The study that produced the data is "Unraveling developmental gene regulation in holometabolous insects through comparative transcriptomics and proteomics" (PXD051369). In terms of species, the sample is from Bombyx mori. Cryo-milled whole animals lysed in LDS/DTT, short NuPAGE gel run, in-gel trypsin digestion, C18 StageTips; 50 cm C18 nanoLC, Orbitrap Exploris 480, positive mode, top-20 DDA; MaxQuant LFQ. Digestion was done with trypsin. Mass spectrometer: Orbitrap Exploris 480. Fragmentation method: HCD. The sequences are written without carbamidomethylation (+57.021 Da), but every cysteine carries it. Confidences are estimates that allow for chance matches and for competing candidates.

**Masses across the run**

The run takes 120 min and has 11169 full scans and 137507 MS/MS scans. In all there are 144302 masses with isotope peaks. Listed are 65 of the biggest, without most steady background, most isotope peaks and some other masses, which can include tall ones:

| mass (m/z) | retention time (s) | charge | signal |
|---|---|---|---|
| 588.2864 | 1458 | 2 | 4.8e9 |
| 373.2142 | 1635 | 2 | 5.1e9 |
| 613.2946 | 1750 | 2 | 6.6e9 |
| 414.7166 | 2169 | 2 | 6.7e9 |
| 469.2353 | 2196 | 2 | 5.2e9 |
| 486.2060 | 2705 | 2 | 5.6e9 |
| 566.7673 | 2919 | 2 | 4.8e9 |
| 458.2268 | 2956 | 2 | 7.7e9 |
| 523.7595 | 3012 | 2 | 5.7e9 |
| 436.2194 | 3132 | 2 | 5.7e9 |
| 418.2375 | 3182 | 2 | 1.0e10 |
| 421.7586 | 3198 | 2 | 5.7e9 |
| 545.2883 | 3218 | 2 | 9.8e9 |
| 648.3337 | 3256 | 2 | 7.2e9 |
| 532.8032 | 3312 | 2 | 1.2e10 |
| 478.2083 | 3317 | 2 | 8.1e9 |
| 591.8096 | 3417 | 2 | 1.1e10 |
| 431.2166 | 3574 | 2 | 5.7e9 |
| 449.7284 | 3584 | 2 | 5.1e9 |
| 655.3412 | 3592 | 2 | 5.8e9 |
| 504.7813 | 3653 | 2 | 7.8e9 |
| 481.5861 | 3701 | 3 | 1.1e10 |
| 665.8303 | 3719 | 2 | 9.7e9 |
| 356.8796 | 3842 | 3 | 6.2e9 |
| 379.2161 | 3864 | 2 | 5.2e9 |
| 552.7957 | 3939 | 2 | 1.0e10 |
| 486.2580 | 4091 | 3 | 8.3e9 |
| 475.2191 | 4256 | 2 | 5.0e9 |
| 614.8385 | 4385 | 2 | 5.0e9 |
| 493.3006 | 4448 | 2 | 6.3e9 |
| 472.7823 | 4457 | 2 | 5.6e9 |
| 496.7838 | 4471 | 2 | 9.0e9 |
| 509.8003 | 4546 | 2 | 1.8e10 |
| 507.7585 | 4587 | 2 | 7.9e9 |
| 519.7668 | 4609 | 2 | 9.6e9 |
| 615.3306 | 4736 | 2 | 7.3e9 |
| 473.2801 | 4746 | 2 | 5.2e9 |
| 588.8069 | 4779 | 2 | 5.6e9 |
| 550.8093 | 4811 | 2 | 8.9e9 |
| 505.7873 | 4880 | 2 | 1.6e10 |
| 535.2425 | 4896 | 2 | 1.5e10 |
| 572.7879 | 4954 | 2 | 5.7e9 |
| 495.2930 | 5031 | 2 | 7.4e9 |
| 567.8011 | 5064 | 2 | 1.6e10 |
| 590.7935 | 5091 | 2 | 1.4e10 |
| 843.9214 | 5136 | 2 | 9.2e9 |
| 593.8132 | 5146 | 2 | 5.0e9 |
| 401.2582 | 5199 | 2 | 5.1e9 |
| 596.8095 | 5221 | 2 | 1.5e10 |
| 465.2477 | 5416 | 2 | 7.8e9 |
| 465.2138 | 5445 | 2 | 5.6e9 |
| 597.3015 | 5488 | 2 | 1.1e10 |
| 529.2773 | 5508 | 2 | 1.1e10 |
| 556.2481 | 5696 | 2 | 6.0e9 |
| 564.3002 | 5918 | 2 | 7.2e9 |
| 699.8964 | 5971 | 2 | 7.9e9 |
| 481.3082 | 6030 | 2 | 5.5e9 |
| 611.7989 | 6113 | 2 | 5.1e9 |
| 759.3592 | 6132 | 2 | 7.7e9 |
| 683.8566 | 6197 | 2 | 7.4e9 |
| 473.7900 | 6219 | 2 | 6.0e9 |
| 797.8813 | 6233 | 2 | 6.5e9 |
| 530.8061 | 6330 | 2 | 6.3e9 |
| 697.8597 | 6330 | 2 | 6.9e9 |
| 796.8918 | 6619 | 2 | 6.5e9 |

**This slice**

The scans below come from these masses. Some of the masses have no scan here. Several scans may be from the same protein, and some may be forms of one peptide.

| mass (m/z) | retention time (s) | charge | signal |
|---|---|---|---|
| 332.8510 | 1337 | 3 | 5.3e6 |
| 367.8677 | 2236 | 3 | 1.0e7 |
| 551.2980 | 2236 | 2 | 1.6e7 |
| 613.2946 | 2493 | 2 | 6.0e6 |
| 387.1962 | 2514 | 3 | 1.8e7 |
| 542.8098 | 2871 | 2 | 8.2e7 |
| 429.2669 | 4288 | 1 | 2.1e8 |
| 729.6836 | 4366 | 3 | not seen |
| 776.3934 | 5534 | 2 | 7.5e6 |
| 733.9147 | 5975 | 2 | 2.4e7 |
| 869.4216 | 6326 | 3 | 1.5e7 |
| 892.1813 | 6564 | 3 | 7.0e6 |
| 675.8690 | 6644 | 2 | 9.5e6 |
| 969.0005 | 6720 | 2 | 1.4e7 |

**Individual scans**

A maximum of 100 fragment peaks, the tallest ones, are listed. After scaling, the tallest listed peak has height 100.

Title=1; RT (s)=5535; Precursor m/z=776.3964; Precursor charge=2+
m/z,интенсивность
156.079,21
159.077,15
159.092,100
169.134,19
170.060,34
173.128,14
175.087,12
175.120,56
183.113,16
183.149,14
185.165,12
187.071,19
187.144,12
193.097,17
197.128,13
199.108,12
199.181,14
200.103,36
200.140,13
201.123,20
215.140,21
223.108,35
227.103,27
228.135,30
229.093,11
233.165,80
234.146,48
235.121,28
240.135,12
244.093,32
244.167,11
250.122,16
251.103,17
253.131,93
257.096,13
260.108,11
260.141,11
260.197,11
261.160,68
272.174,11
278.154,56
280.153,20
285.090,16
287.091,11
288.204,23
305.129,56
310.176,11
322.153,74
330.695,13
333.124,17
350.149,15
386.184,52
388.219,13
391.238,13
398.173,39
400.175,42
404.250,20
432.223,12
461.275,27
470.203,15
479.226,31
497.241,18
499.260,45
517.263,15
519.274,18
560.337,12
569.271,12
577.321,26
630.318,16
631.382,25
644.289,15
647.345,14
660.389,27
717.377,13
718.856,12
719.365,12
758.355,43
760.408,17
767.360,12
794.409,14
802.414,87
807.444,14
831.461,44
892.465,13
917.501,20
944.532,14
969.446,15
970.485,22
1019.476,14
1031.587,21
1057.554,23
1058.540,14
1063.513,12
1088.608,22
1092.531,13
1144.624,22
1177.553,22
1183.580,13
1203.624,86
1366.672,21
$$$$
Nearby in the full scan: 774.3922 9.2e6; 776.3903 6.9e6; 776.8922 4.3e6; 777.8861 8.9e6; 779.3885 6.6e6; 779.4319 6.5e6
Matches: {"WYNGSIAEAVNLSK": 0.99}
Labelled peaks: {"159.092": "imm(W)", "322.153": "a2", "234.146": "y2", "831.461": "y8", "461.275": "y4", "631.382": "y6", "1088.608": "y11", "1031.587": "y10", "760.408": "y7", "350.149": "b2", "944.532": "y9", "560.337": "y5"}

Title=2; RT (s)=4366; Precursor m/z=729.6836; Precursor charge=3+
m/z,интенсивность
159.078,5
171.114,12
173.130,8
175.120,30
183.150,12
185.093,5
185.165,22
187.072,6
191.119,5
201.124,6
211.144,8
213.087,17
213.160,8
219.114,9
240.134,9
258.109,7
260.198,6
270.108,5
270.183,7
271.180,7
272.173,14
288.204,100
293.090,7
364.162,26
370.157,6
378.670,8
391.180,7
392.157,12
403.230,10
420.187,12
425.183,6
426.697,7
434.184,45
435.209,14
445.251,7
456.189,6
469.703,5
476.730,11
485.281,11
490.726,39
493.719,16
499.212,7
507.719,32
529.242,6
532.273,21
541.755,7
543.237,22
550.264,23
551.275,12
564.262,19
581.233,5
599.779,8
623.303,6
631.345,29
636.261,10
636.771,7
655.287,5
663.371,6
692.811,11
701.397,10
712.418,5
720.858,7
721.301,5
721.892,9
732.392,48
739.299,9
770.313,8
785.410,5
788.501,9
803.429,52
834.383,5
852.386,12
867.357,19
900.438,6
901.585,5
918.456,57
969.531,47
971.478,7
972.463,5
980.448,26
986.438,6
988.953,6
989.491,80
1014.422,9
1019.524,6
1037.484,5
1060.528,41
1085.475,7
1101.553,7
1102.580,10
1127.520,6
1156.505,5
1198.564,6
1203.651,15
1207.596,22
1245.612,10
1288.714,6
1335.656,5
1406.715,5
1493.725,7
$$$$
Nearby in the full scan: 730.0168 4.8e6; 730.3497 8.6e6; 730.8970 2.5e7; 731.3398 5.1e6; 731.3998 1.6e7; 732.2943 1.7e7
Matches: {"LPDGSSHSAQFAADATVEDLR": 0.99}
Labelled peaks: {"288.204": "y2", "989.491": "y9", "918.456": "y8", "803.429": "y7", "732.392": "y6", "1060.528": "y10", "490.726": "b10²⁺", "175.120": "y1", "631.345": "y5", "980.448": "b10", "1207.596": "y11", "532.273": "y4", "564.262": "b11²⁺", "213.087": "int PD", "183.150": "a2", "852.386": "b9", "692.811": "b14²⁺", "403.230": "y3", "219.114": "int FA", "211.144": "b2", "173.130": "int TV-CO", "599.779": "b12²⁺", "391.180": "b8²⁺", "271.180": "y2-NH3", "258.109": "int AAD", "426.697": "b9²⁺", "971.478": "y9-H2O", "1493.725": "y14", "201.124": "int TV", "988.953": "y19²⁺", "187.072": "int AD", "900.438": "y8-H2O", "1127.520": "b11", "1037.484": "y20²⁺", "972.463": "y9-NH3", "581.233": "int PDGSSH", "159.078": "int SA", "191.119": "int FA-CO", "785.410": "y7-H2O", "185.093": "int PD-CO", "834.383": "b9-H2O", "270.108": "int PDG", "1335.656": "y12"}

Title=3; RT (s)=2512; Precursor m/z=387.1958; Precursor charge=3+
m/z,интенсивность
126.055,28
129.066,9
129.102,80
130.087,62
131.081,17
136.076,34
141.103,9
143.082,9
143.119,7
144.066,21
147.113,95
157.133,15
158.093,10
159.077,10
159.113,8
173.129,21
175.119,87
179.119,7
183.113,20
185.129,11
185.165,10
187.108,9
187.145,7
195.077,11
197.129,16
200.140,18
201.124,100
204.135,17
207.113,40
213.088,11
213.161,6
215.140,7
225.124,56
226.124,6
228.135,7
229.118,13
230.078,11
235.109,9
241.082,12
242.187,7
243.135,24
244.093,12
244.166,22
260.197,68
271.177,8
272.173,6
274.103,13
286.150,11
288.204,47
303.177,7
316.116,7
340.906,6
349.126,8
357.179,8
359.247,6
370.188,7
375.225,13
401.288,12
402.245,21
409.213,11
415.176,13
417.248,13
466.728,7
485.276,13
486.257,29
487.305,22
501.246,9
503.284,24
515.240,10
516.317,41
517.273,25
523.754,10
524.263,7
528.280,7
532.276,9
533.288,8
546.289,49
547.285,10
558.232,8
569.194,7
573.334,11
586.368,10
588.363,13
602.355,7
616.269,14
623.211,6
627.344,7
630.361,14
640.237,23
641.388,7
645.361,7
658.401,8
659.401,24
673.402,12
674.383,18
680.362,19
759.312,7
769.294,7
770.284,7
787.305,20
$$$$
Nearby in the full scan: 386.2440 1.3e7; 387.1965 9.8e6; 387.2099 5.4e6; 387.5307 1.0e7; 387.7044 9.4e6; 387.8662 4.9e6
Matches: {"INDHSDAFIK": 0.99}
Labelled peaks: {"147.113": "y1", "129.102": "y1-H2O", "260.197": "y2", "130.087": "y1-NH3", "680.362": "y6", "200.140": "a2", "204.135": "y3²⁺", "409.213": "y7²⁺", "523.754": "y9²⁺", "515.240": "y9-NH3²⁺", "242.187": "y2-H2O", "228.135": "b2", "466.728": "y8²⁺"}

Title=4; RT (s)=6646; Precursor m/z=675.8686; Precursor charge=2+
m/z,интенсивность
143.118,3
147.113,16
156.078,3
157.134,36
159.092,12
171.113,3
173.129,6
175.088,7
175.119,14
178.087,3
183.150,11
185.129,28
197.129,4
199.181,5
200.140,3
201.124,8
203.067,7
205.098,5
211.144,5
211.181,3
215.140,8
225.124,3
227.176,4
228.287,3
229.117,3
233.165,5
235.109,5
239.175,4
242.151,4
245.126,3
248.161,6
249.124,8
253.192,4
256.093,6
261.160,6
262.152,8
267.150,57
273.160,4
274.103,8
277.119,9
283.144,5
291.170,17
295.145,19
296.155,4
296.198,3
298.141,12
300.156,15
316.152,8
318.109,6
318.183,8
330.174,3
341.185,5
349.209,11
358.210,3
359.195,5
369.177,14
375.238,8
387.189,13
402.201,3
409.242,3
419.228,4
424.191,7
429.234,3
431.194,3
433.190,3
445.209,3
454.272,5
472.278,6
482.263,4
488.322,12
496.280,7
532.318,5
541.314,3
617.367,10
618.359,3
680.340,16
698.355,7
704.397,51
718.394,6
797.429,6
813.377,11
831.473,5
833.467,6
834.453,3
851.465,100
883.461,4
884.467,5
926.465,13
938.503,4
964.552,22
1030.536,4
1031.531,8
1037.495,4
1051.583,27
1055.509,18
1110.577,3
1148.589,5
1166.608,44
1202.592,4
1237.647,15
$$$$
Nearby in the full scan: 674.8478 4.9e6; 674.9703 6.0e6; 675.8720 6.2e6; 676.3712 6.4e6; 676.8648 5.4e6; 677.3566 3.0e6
Matches: {"LADSLFSEILSR": 0.99}
Labelled peaks: {"851.465": "y7", "704.397": "y6", "1166.608": "y10", "157.134": "a2", "185.129": "b2", "1051.583": "y9", "964.552": "y8", "1237.647": "y11", "300.156": "b3", "175.119": "y1", "369.177": "b4-H2O", "387.189": "b4", "298.141": "int DSL-H2O", "488.322": "y4", "617.367": "y5", "262.152": "y2", "274.103": "int ADS", "375.238": "y3", "316.152": "int DSL", "201.124": "int SL", "203.067": "int DS", "173.129": "int SL-CO", "261.160": "int LF", "256.093": "int ADS-H2O", "359.195": "a4", "233.165": "int LF-CO", "1148.589": "y10-H2O", "199.181": "int IL-CO", "235.109": "int FS", "482.263": "b5-H2O", "227.176": "int IL", "245.126": "y2-NH3", "358.210": "y3-NH3"}

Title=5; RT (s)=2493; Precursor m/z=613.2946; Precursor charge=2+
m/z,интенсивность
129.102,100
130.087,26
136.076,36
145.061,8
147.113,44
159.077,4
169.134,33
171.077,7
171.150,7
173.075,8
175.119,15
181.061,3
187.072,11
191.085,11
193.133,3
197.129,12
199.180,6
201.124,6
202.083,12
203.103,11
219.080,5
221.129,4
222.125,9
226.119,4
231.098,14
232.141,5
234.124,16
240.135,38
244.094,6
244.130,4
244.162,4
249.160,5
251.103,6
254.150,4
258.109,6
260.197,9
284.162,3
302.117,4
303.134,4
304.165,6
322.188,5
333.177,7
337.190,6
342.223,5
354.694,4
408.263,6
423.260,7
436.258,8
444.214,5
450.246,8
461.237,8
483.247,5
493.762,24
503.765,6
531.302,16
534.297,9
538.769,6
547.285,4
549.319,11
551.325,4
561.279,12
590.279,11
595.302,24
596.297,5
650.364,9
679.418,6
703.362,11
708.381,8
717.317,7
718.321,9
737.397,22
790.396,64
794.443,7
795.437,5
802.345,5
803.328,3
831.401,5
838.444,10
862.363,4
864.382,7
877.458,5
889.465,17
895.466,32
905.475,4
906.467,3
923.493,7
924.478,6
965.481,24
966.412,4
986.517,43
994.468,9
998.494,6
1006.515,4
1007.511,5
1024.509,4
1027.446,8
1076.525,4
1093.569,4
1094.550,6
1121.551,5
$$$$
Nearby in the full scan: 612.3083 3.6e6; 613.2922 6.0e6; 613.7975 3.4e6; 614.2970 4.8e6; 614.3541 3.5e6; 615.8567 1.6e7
Matches: {"SGGEGTSTVQFR": 0.90}
Labelled peaks: {"895.466": "y8", "737.397": "y6", "531.302": "y4-H2O", "175.119": "y1", "202.083": "b3", "549.319": "y4", "838.444": "y7", "650.364": "y5", "145.061": "b2", "450.246": "y3", "877.458": "y8-H2O", "322.188": "y2", "1024.509": "y9"}

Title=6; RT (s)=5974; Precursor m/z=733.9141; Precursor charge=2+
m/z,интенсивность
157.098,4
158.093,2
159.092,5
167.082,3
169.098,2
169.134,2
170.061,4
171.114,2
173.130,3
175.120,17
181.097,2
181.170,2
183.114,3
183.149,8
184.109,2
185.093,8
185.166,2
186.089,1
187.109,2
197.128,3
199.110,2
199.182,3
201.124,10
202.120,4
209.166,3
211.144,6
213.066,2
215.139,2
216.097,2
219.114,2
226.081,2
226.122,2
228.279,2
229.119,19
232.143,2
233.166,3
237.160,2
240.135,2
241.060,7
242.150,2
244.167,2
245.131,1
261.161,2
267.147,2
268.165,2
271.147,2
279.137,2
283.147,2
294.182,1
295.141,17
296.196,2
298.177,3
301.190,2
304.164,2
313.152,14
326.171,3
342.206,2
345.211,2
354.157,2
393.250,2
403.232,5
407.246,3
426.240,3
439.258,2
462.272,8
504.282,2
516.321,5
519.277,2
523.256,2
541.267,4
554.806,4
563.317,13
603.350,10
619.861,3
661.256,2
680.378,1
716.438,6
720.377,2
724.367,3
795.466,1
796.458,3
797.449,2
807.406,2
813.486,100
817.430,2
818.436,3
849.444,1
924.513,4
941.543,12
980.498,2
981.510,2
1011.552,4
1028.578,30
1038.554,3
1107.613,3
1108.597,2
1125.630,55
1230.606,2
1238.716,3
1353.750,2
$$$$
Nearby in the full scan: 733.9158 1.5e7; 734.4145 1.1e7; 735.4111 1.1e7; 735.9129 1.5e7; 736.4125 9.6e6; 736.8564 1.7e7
Matches: {"LDLPSQPLSIVER": 0.99}
Labelled peaks: {"813.486": "y7", "1125.630": "y10", "1028.578": "y9", "229.119": "b2", "295.141": "int PSQ-H2O", "175.120": "y1", "313.152": "int PSQ", "563.317": "y10²⁺", "941.543": "y8", "201.124": "a2", "603.350": "y5", "183.149": "int LP-CO", "185.093": "int PS", "462.272": "y8-H2O²⁺", "716.438": "y6", "211.144": "int LP", "516.321": "y4", "403.232": "y3", "924.513": "y8-NH3", "554.806": "y10-NH3²⁺", "1011.552": "y9-NH3", "157.098": "int PS-CO", "167.082": "int PS-H2O", "326.171": "int DLP", "796.458": "y7-NH3", "407.246": "y7²⁺", "426.240": "int LPSQ", "298.177": "int LPS", "619.861": "y11²⁺", "1107.613": "y10-H2O", "1238.716": "y11", "216.097": "int SQ", "304.164": "y2", "1353.750": "y12", "1108.597": "y10-NH3", "342.206": "b3", "439.258": "b4", "158.093": "y1-NH3", "226.122": "int QP"}

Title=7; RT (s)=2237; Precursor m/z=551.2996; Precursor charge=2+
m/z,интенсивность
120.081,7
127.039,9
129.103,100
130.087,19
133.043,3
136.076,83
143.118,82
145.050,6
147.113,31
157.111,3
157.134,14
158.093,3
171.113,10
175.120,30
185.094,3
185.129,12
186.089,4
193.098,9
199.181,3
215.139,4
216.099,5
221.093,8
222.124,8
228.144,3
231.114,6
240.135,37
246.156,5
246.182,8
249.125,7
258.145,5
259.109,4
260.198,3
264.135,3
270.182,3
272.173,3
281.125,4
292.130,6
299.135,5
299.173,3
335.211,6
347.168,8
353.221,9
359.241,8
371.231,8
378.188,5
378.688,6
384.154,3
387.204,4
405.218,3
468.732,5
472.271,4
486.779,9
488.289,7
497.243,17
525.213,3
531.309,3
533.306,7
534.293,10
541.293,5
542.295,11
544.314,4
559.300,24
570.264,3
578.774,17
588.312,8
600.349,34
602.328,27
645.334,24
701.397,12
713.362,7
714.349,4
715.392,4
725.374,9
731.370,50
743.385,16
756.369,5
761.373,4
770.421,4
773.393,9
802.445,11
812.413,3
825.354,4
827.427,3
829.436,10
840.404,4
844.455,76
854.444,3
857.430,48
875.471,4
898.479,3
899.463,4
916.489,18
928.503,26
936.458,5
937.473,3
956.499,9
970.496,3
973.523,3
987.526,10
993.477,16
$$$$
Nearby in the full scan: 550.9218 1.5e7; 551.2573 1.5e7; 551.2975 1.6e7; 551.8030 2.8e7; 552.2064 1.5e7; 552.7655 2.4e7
Matches: {"EKLENELAR": 0.99}
Labelled peaks: {"844.455": "y7", "731.370": "y6", "240.135": "b2-H2O", "175.120": "y1", "602.328": "y5", "542.295": "prec-H2O²⁺", "486.779": "y8²⁺", "353.221": "b3-H2O", "371.231": "b3", "359.241": "y3", "713.362": "y6-H2O", "488.289": "y4", "258.145": "b2", "246.156": "y2", "714.349": "y6-NH3", "827.427": "y7-NH3", "158.093": "y1-NH3"}
Probable second peptide in the scan: RAPFSPSNVK [z=2] - y1 147.113, b2 228.144, y2 246.182, b4 472.271, y5 544.314, b5 559.300, b7 743.385, b8 857.430, y8 875.471, b9 956.499

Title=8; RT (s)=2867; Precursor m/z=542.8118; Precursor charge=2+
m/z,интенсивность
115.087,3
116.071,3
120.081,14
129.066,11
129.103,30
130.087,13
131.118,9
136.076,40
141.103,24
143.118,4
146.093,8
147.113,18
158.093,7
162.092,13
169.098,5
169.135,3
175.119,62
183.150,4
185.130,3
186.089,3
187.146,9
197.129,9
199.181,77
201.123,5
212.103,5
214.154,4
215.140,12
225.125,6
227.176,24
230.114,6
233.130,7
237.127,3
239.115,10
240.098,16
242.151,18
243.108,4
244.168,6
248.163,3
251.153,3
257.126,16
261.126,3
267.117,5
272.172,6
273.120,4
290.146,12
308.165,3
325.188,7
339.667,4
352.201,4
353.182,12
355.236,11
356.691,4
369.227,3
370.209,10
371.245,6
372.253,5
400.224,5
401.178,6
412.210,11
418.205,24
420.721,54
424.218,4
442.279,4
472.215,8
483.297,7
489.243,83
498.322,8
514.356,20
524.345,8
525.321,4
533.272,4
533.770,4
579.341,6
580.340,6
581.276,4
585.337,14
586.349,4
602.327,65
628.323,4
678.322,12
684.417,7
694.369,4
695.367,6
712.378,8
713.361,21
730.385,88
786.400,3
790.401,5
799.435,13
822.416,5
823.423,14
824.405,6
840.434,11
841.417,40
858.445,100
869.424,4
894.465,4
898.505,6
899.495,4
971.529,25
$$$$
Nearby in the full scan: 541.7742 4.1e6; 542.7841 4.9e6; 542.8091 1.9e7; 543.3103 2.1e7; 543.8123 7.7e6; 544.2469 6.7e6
Matches: {"ILQQIAQDR": 0.99}
Labelled peaks: {"858.445": "y7", "730.385": "y6", "489.243": "y4", "199.181": "a2", "602.327": "y5", "175.119": "y1", "420.721": "y7-H2O²⁺", "841.417": "y7-NH3", "971.529": "y8", "418.205": "y3", "227.176": "b2", "713.361": "y6-NH3", "242.151": "int LQ", "257.126": "int QQ", "290.146": "y2", "840.434": "y7-H2O", "355.236": "b3", "370.209": "int LQQ", "712.378": "y6-H2O", "472.215": "y4-NH3", "483.297": "b4", "158.093": "y1-NH3", "401.178": "y3-NH3", "356.691": "y6-H2O²⁺", "214.154": "int LQ-CO", "273.120": "y2-NH3", "185.130": "int IA"}

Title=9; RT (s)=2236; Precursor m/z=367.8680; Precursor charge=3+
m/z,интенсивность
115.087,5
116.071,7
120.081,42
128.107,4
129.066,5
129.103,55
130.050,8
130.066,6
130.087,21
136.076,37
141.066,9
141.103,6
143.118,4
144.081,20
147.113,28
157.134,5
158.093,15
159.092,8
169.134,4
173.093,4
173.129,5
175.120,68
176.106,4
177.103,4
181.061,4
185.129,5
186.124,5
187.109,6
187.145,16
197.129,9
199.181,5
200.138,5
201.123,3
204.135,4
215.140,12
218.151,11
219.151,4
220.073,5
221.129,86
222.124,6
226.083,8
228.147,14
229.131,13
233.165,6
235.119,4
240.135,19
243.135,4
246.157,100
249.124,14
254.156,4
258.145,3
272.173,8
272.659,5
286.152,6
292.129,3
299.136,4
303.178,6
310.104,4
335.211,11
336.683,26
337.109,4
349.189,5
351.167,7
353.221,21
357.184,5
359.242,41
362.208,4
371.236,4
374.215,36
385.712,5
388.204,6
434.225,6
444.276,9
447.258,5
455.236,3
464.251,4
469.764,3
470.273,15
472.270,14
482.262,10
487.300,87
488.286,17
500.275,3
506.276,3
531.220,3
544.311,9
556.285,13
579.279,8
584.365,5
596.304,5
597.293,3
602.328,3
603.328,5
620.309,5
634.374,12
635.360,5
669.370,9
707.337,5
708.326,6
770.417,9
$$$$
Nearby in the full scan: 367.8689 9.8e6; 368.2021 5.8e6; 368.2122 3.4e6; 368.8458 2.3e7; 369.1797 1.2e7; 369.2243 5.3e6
Same neutral mass as scan 7, at another charge and at about the same time. The peaks in common include scan 7's b2, b3, y1, y2, y3, y4 and y5.
Matches: {"EKLENELAR": 0.99}
Labelled peaks: {"246.157": "y2", "175.120": "y1", "359.242": "y3", "353.221": "b3-H2O", "240.135": "b2-H2O", "488.286": "y4", "470.273": "y4-H2O", "158.093": "y1-NH3", "228.147": "y2-H2O", "229.131": "y2-NH3", "482.262": "b4-H2O", "596.304": "b5-H2O", "357.184": "y6-H2O²⁺", "371.236": "b3", "464.251": "b8²⁺", "602.328": "y5", "597.293": "b5-NH3", "455.236": "b8-H2O²⁺", "258.145": "b2", "500.275": "b4"}

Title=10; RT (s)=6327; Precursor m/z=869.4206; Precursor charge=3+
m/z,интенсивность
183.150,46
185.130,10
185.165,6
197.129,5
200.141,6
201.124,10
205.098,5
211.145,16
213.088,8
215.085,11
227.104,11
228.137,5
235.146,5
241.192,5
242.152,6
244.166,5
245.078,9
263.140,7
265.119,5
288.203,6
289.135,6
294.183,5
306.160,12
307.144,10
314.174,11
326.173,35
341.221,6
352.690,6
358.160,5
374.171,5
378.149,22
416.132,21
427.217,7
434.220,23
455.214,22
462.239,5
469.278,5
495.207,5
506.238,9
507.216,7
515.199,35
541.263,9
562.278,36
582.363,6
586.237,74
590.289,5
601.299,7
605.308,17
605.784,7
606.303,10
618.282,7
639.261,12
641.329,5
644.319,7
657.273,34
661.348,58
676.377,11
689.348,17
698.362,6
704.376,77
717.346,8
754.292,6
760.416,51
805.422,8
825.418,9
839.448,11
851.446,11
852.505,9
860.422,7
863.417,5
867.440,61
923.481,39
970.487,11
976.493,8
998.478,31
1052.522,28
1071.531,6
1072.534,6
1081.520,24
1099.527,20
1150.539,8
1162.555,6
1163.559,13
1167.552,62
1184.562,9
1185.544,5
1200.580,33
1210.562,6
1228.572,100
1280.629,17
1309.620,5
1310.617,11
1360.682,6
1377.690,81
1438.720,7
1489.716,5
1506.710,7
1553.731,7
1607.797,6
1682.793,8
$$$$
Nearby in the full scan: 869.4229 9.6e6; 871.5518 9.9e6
Matches: no reliable match

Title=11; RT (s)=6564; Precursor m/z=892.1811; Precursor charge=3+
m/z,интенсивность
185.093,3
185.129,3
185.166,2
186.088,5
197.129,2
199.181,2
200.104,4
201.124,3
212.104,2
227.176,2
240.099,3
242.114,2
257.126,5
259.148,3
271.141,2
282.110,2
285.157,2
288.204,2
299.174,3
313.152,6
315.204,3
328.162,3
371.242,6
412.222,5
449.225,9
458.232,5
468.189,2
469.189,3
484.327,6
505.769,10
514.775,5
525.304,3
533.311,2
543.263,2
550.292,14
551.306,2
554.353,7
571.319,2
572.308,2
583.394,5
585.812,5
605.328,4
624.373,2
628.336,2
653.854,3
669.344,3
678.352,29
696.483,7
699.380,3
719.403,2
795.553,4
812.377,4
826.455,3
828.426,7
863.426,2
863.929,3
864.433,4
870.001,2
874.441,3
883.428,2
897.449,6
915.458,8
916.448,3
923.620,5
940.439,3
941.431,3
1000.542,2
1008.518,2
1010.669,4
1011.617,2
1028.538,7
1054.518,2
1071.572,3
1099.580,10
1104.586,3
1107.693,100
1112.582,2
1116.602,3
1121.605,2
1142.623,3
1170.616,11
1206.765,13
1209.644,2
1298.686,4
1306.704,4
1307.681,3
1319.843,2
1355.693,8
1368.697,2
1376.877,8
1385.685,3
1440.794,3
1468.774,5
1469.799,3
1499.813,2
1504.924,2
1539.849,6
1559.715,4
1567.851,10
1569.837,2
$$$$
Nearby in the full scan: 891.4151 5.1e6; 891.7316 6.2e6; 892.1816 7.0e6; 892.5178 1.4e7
Matches: {"RELTAGAESLAAQGLVPSGAVLVLPVR": 0.99}
Labelled peaks: {"1107.693": "y11", "678.352": "b14²⁺", "550.292": "b11²⁺", "1206.765": "y12", "1170.616": "b12", "505.769": "b10-H2O²⁺", "1099.580": "b11", "1567.851": "b16", "449.225": "b9-H2O²⁺", "915.458": "b9", "1355.693": "b14", "1376.877": "y14", "1028.538": "b10", "554.353": "y11²⁺", "828.426": "b8", "696.483": "y6", "484.327": "y4", "371.242": "y3", "313.152": "int PSGA", "897.449": "b9-H2O", "1539.849": "a16", "257.126": "int AQG", "585.812": "b12²⁺", "514.775": "b10²⁺", "923.620": "y9", "186.088": "int QG", "583.394": "y5", "1468.774": "b15", "412.222": "int PSGAV", "458.232": "b9²⁺", "1298.686": "b13", "200.104": "int AQ", "795.553": "y7", "1142.623": "a12", "699.380": "b7", "669.344": "b14-H2O²⁺", "201.124": "int SL", "525.304": "int PSGAVL", "185.093": "int PS", "299.174": "int QGL", "1440.794": "a15", "185.129": "int LA", "328.162": "int AAQG", "1000.542": "a10", "197.129": "int VP", "571.319": "b5", "1319.843": "y13", "1504.924": "y15", "628.336": "b6", "271.141": "int AAQ", "242.114": "int PSG"}

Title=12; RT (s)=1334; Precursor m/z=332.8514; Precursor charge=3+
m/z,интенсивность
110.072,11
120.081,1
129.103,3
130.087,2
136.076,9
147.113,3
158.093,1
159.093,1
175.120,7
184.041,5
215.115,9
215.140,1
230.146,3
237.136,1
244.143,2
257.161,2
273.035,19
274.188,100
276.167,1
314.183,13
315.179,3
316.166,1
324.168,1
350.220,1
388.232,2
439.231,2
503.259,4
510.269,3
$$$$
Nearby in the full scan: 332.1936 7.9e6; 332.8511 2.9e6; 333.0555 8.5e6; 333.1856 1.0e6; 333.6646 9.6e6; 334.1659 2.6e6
Matches: {"HVLHAYTR": 0.99}
Labelled peaks: {"110.072": "imm(H)", "136.076": "imm(Y)", "175.120": "y1", "510.269": "y4", "439.231": "y3", "244.143": "b4²⁺", "350.220": "b3", "324.168": "y5²⁺", "237.136": "b2", "158.093": "y1-NH3", "276.167": "y2"}

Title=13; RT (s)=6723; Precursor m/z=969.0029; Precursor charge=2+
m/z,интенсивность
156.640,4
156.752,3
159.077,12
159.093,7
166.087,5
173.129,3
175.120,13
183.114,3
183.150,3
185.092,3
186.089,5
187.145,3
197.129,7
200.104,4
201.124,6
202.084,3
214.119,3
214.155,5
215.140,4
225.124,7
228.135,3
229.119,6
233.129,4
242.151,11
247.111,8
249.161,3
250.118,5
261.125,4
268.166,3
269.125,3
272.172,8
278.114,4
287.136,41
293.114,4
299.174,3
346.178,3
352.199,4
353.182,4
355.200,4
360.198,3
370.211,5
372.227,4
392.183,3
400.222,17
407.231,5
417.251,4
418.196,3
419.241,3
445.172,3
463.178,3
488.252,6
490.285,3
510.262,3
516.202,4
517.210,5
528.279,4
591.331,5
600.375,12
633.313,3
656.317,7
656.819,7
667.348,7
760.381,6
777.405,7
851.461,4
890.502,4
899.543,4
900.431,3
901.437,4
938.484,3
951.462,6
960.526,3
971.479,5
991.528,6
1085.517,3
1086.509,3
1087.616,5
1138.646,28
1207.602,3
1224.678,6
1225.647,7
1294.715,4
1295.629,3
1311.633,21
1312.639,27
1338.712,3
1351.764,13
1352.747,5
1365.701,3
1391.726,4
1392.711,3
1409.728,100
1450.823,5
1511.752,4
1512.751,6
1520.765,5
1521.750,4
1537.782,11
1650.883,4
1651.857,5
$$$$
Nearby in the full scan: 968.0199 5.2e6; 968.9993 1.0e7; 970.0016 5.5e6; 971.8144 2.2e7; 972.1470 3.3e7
Matches: {"SAQLQPSSFTLWTAFPR": 0.99}
Labelled peaks: {"1409.728": "y12", "287.136": "b3", "400.222": "b4", "175.120": "y1", "159.077": "b2", "242.151": "int QL", "1537.782": "y13", "272.172": "y2", "197.129": "int TL-H2O", "1225.647": "y10", "159.093": "imm(W)", "777.405": "y6", "991.528": "y8", "760.381": "y6-NH3", "591.331": "y5", "370.211": "int QLQ", "1520.765": "y13-NH3", "214.155": "int QL-CO", "1650.883": "y14", "372.227": "a4", "1391.726": "y12-H2O", "200.104": "int AQ", "890.502": "y7", "528.279": "b5", "215.140": "int TL", "1392.711": "y12-NH3", "419.241": "y3", "185.092": "int PS", "187.145": "int TL-CO", "1295.629": "y11-NH3", "490.285": "y4", "510.262": "b5-H2O", "269.125": "b3-H2O"}
Probable second peptide in the scan: VM(+15.99)LQVGGVPSPDIIELVR [z=2] - b2 247.111, b3 360.198, b4 488.252, y10 1138.646, y13 1351.764, y14 1450.823

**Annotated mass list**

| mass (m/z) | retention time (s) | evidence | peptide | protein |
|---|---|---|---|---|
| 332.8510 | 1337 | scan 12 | HVLHAYTR | Exocyst complex component 2 (A0A8R2M124) |
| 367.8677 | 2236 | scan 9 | EKLENELAR | UBX domain-containing protein 4 (A0A8R2M2T8) |
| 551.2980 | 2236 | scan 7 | EKLENELAR | UBX domain-containing protein 4 (A0A8R2M2T8) |
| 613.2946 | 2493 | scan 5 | SGGEGTSTVQFR | Exocyst complex component 2 (A0A8R2M124) |
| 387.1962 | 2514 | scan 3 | INDHSDAFIK | UBX domain-containing protein 4 (A0A8R2M2T8) |
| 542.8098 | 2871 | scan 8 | ILQQIAQDR | UBX domain-containing protein 4 (A0A8R2M2T8) |
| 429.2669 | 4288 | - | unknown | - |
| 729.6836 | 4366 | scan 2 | LPDGSSHSAQFAADATVEDLR | UBX domain-containing protein 4 (A0A8R2M2T8) |
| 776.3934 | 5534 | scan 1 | WYNGSIAEAVNLSK | UBX domain-containing protein 4 (A0A8R2M2T8) |
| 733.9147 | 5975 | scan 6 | LDLPSQPLSIVER | Exocyst complex component 2 (A0A8R2M124) |
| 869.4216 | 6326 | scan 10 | unknown | - |
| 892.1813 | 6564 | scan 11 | RELTAGAESLAAQGLVPSGAVLVLPVR | UBX domain-containing protein 4 (A0A8R2M2T8) |
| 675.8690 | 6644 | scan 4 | LADSLFSEILSR | Exocyst complex component 2 (A0A8R2M124) |
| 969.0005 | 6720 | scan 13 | SAQLQPSSFTLWTAFPR | UBX domain-containing protein 4 (A0A8R2M2T8) |

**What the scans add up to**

- Scans 1, 2, 3, 7, 8, 9, 11 and 13: 7 peptides of UBX domain-containing protein 4 (A0A8R2M2T8). These scans cover residues 3-16, 122-131, 266-274, 277-285, 325-345 and 351-394 of its 488 residues.
- Scans 4, 5, 6 and 12: 4 peptides of Exocyst complex component 2 (A0A8R2M124). These scans cover residues 76-87, 247-258, 508-520 and 605-612 of its 891 residues.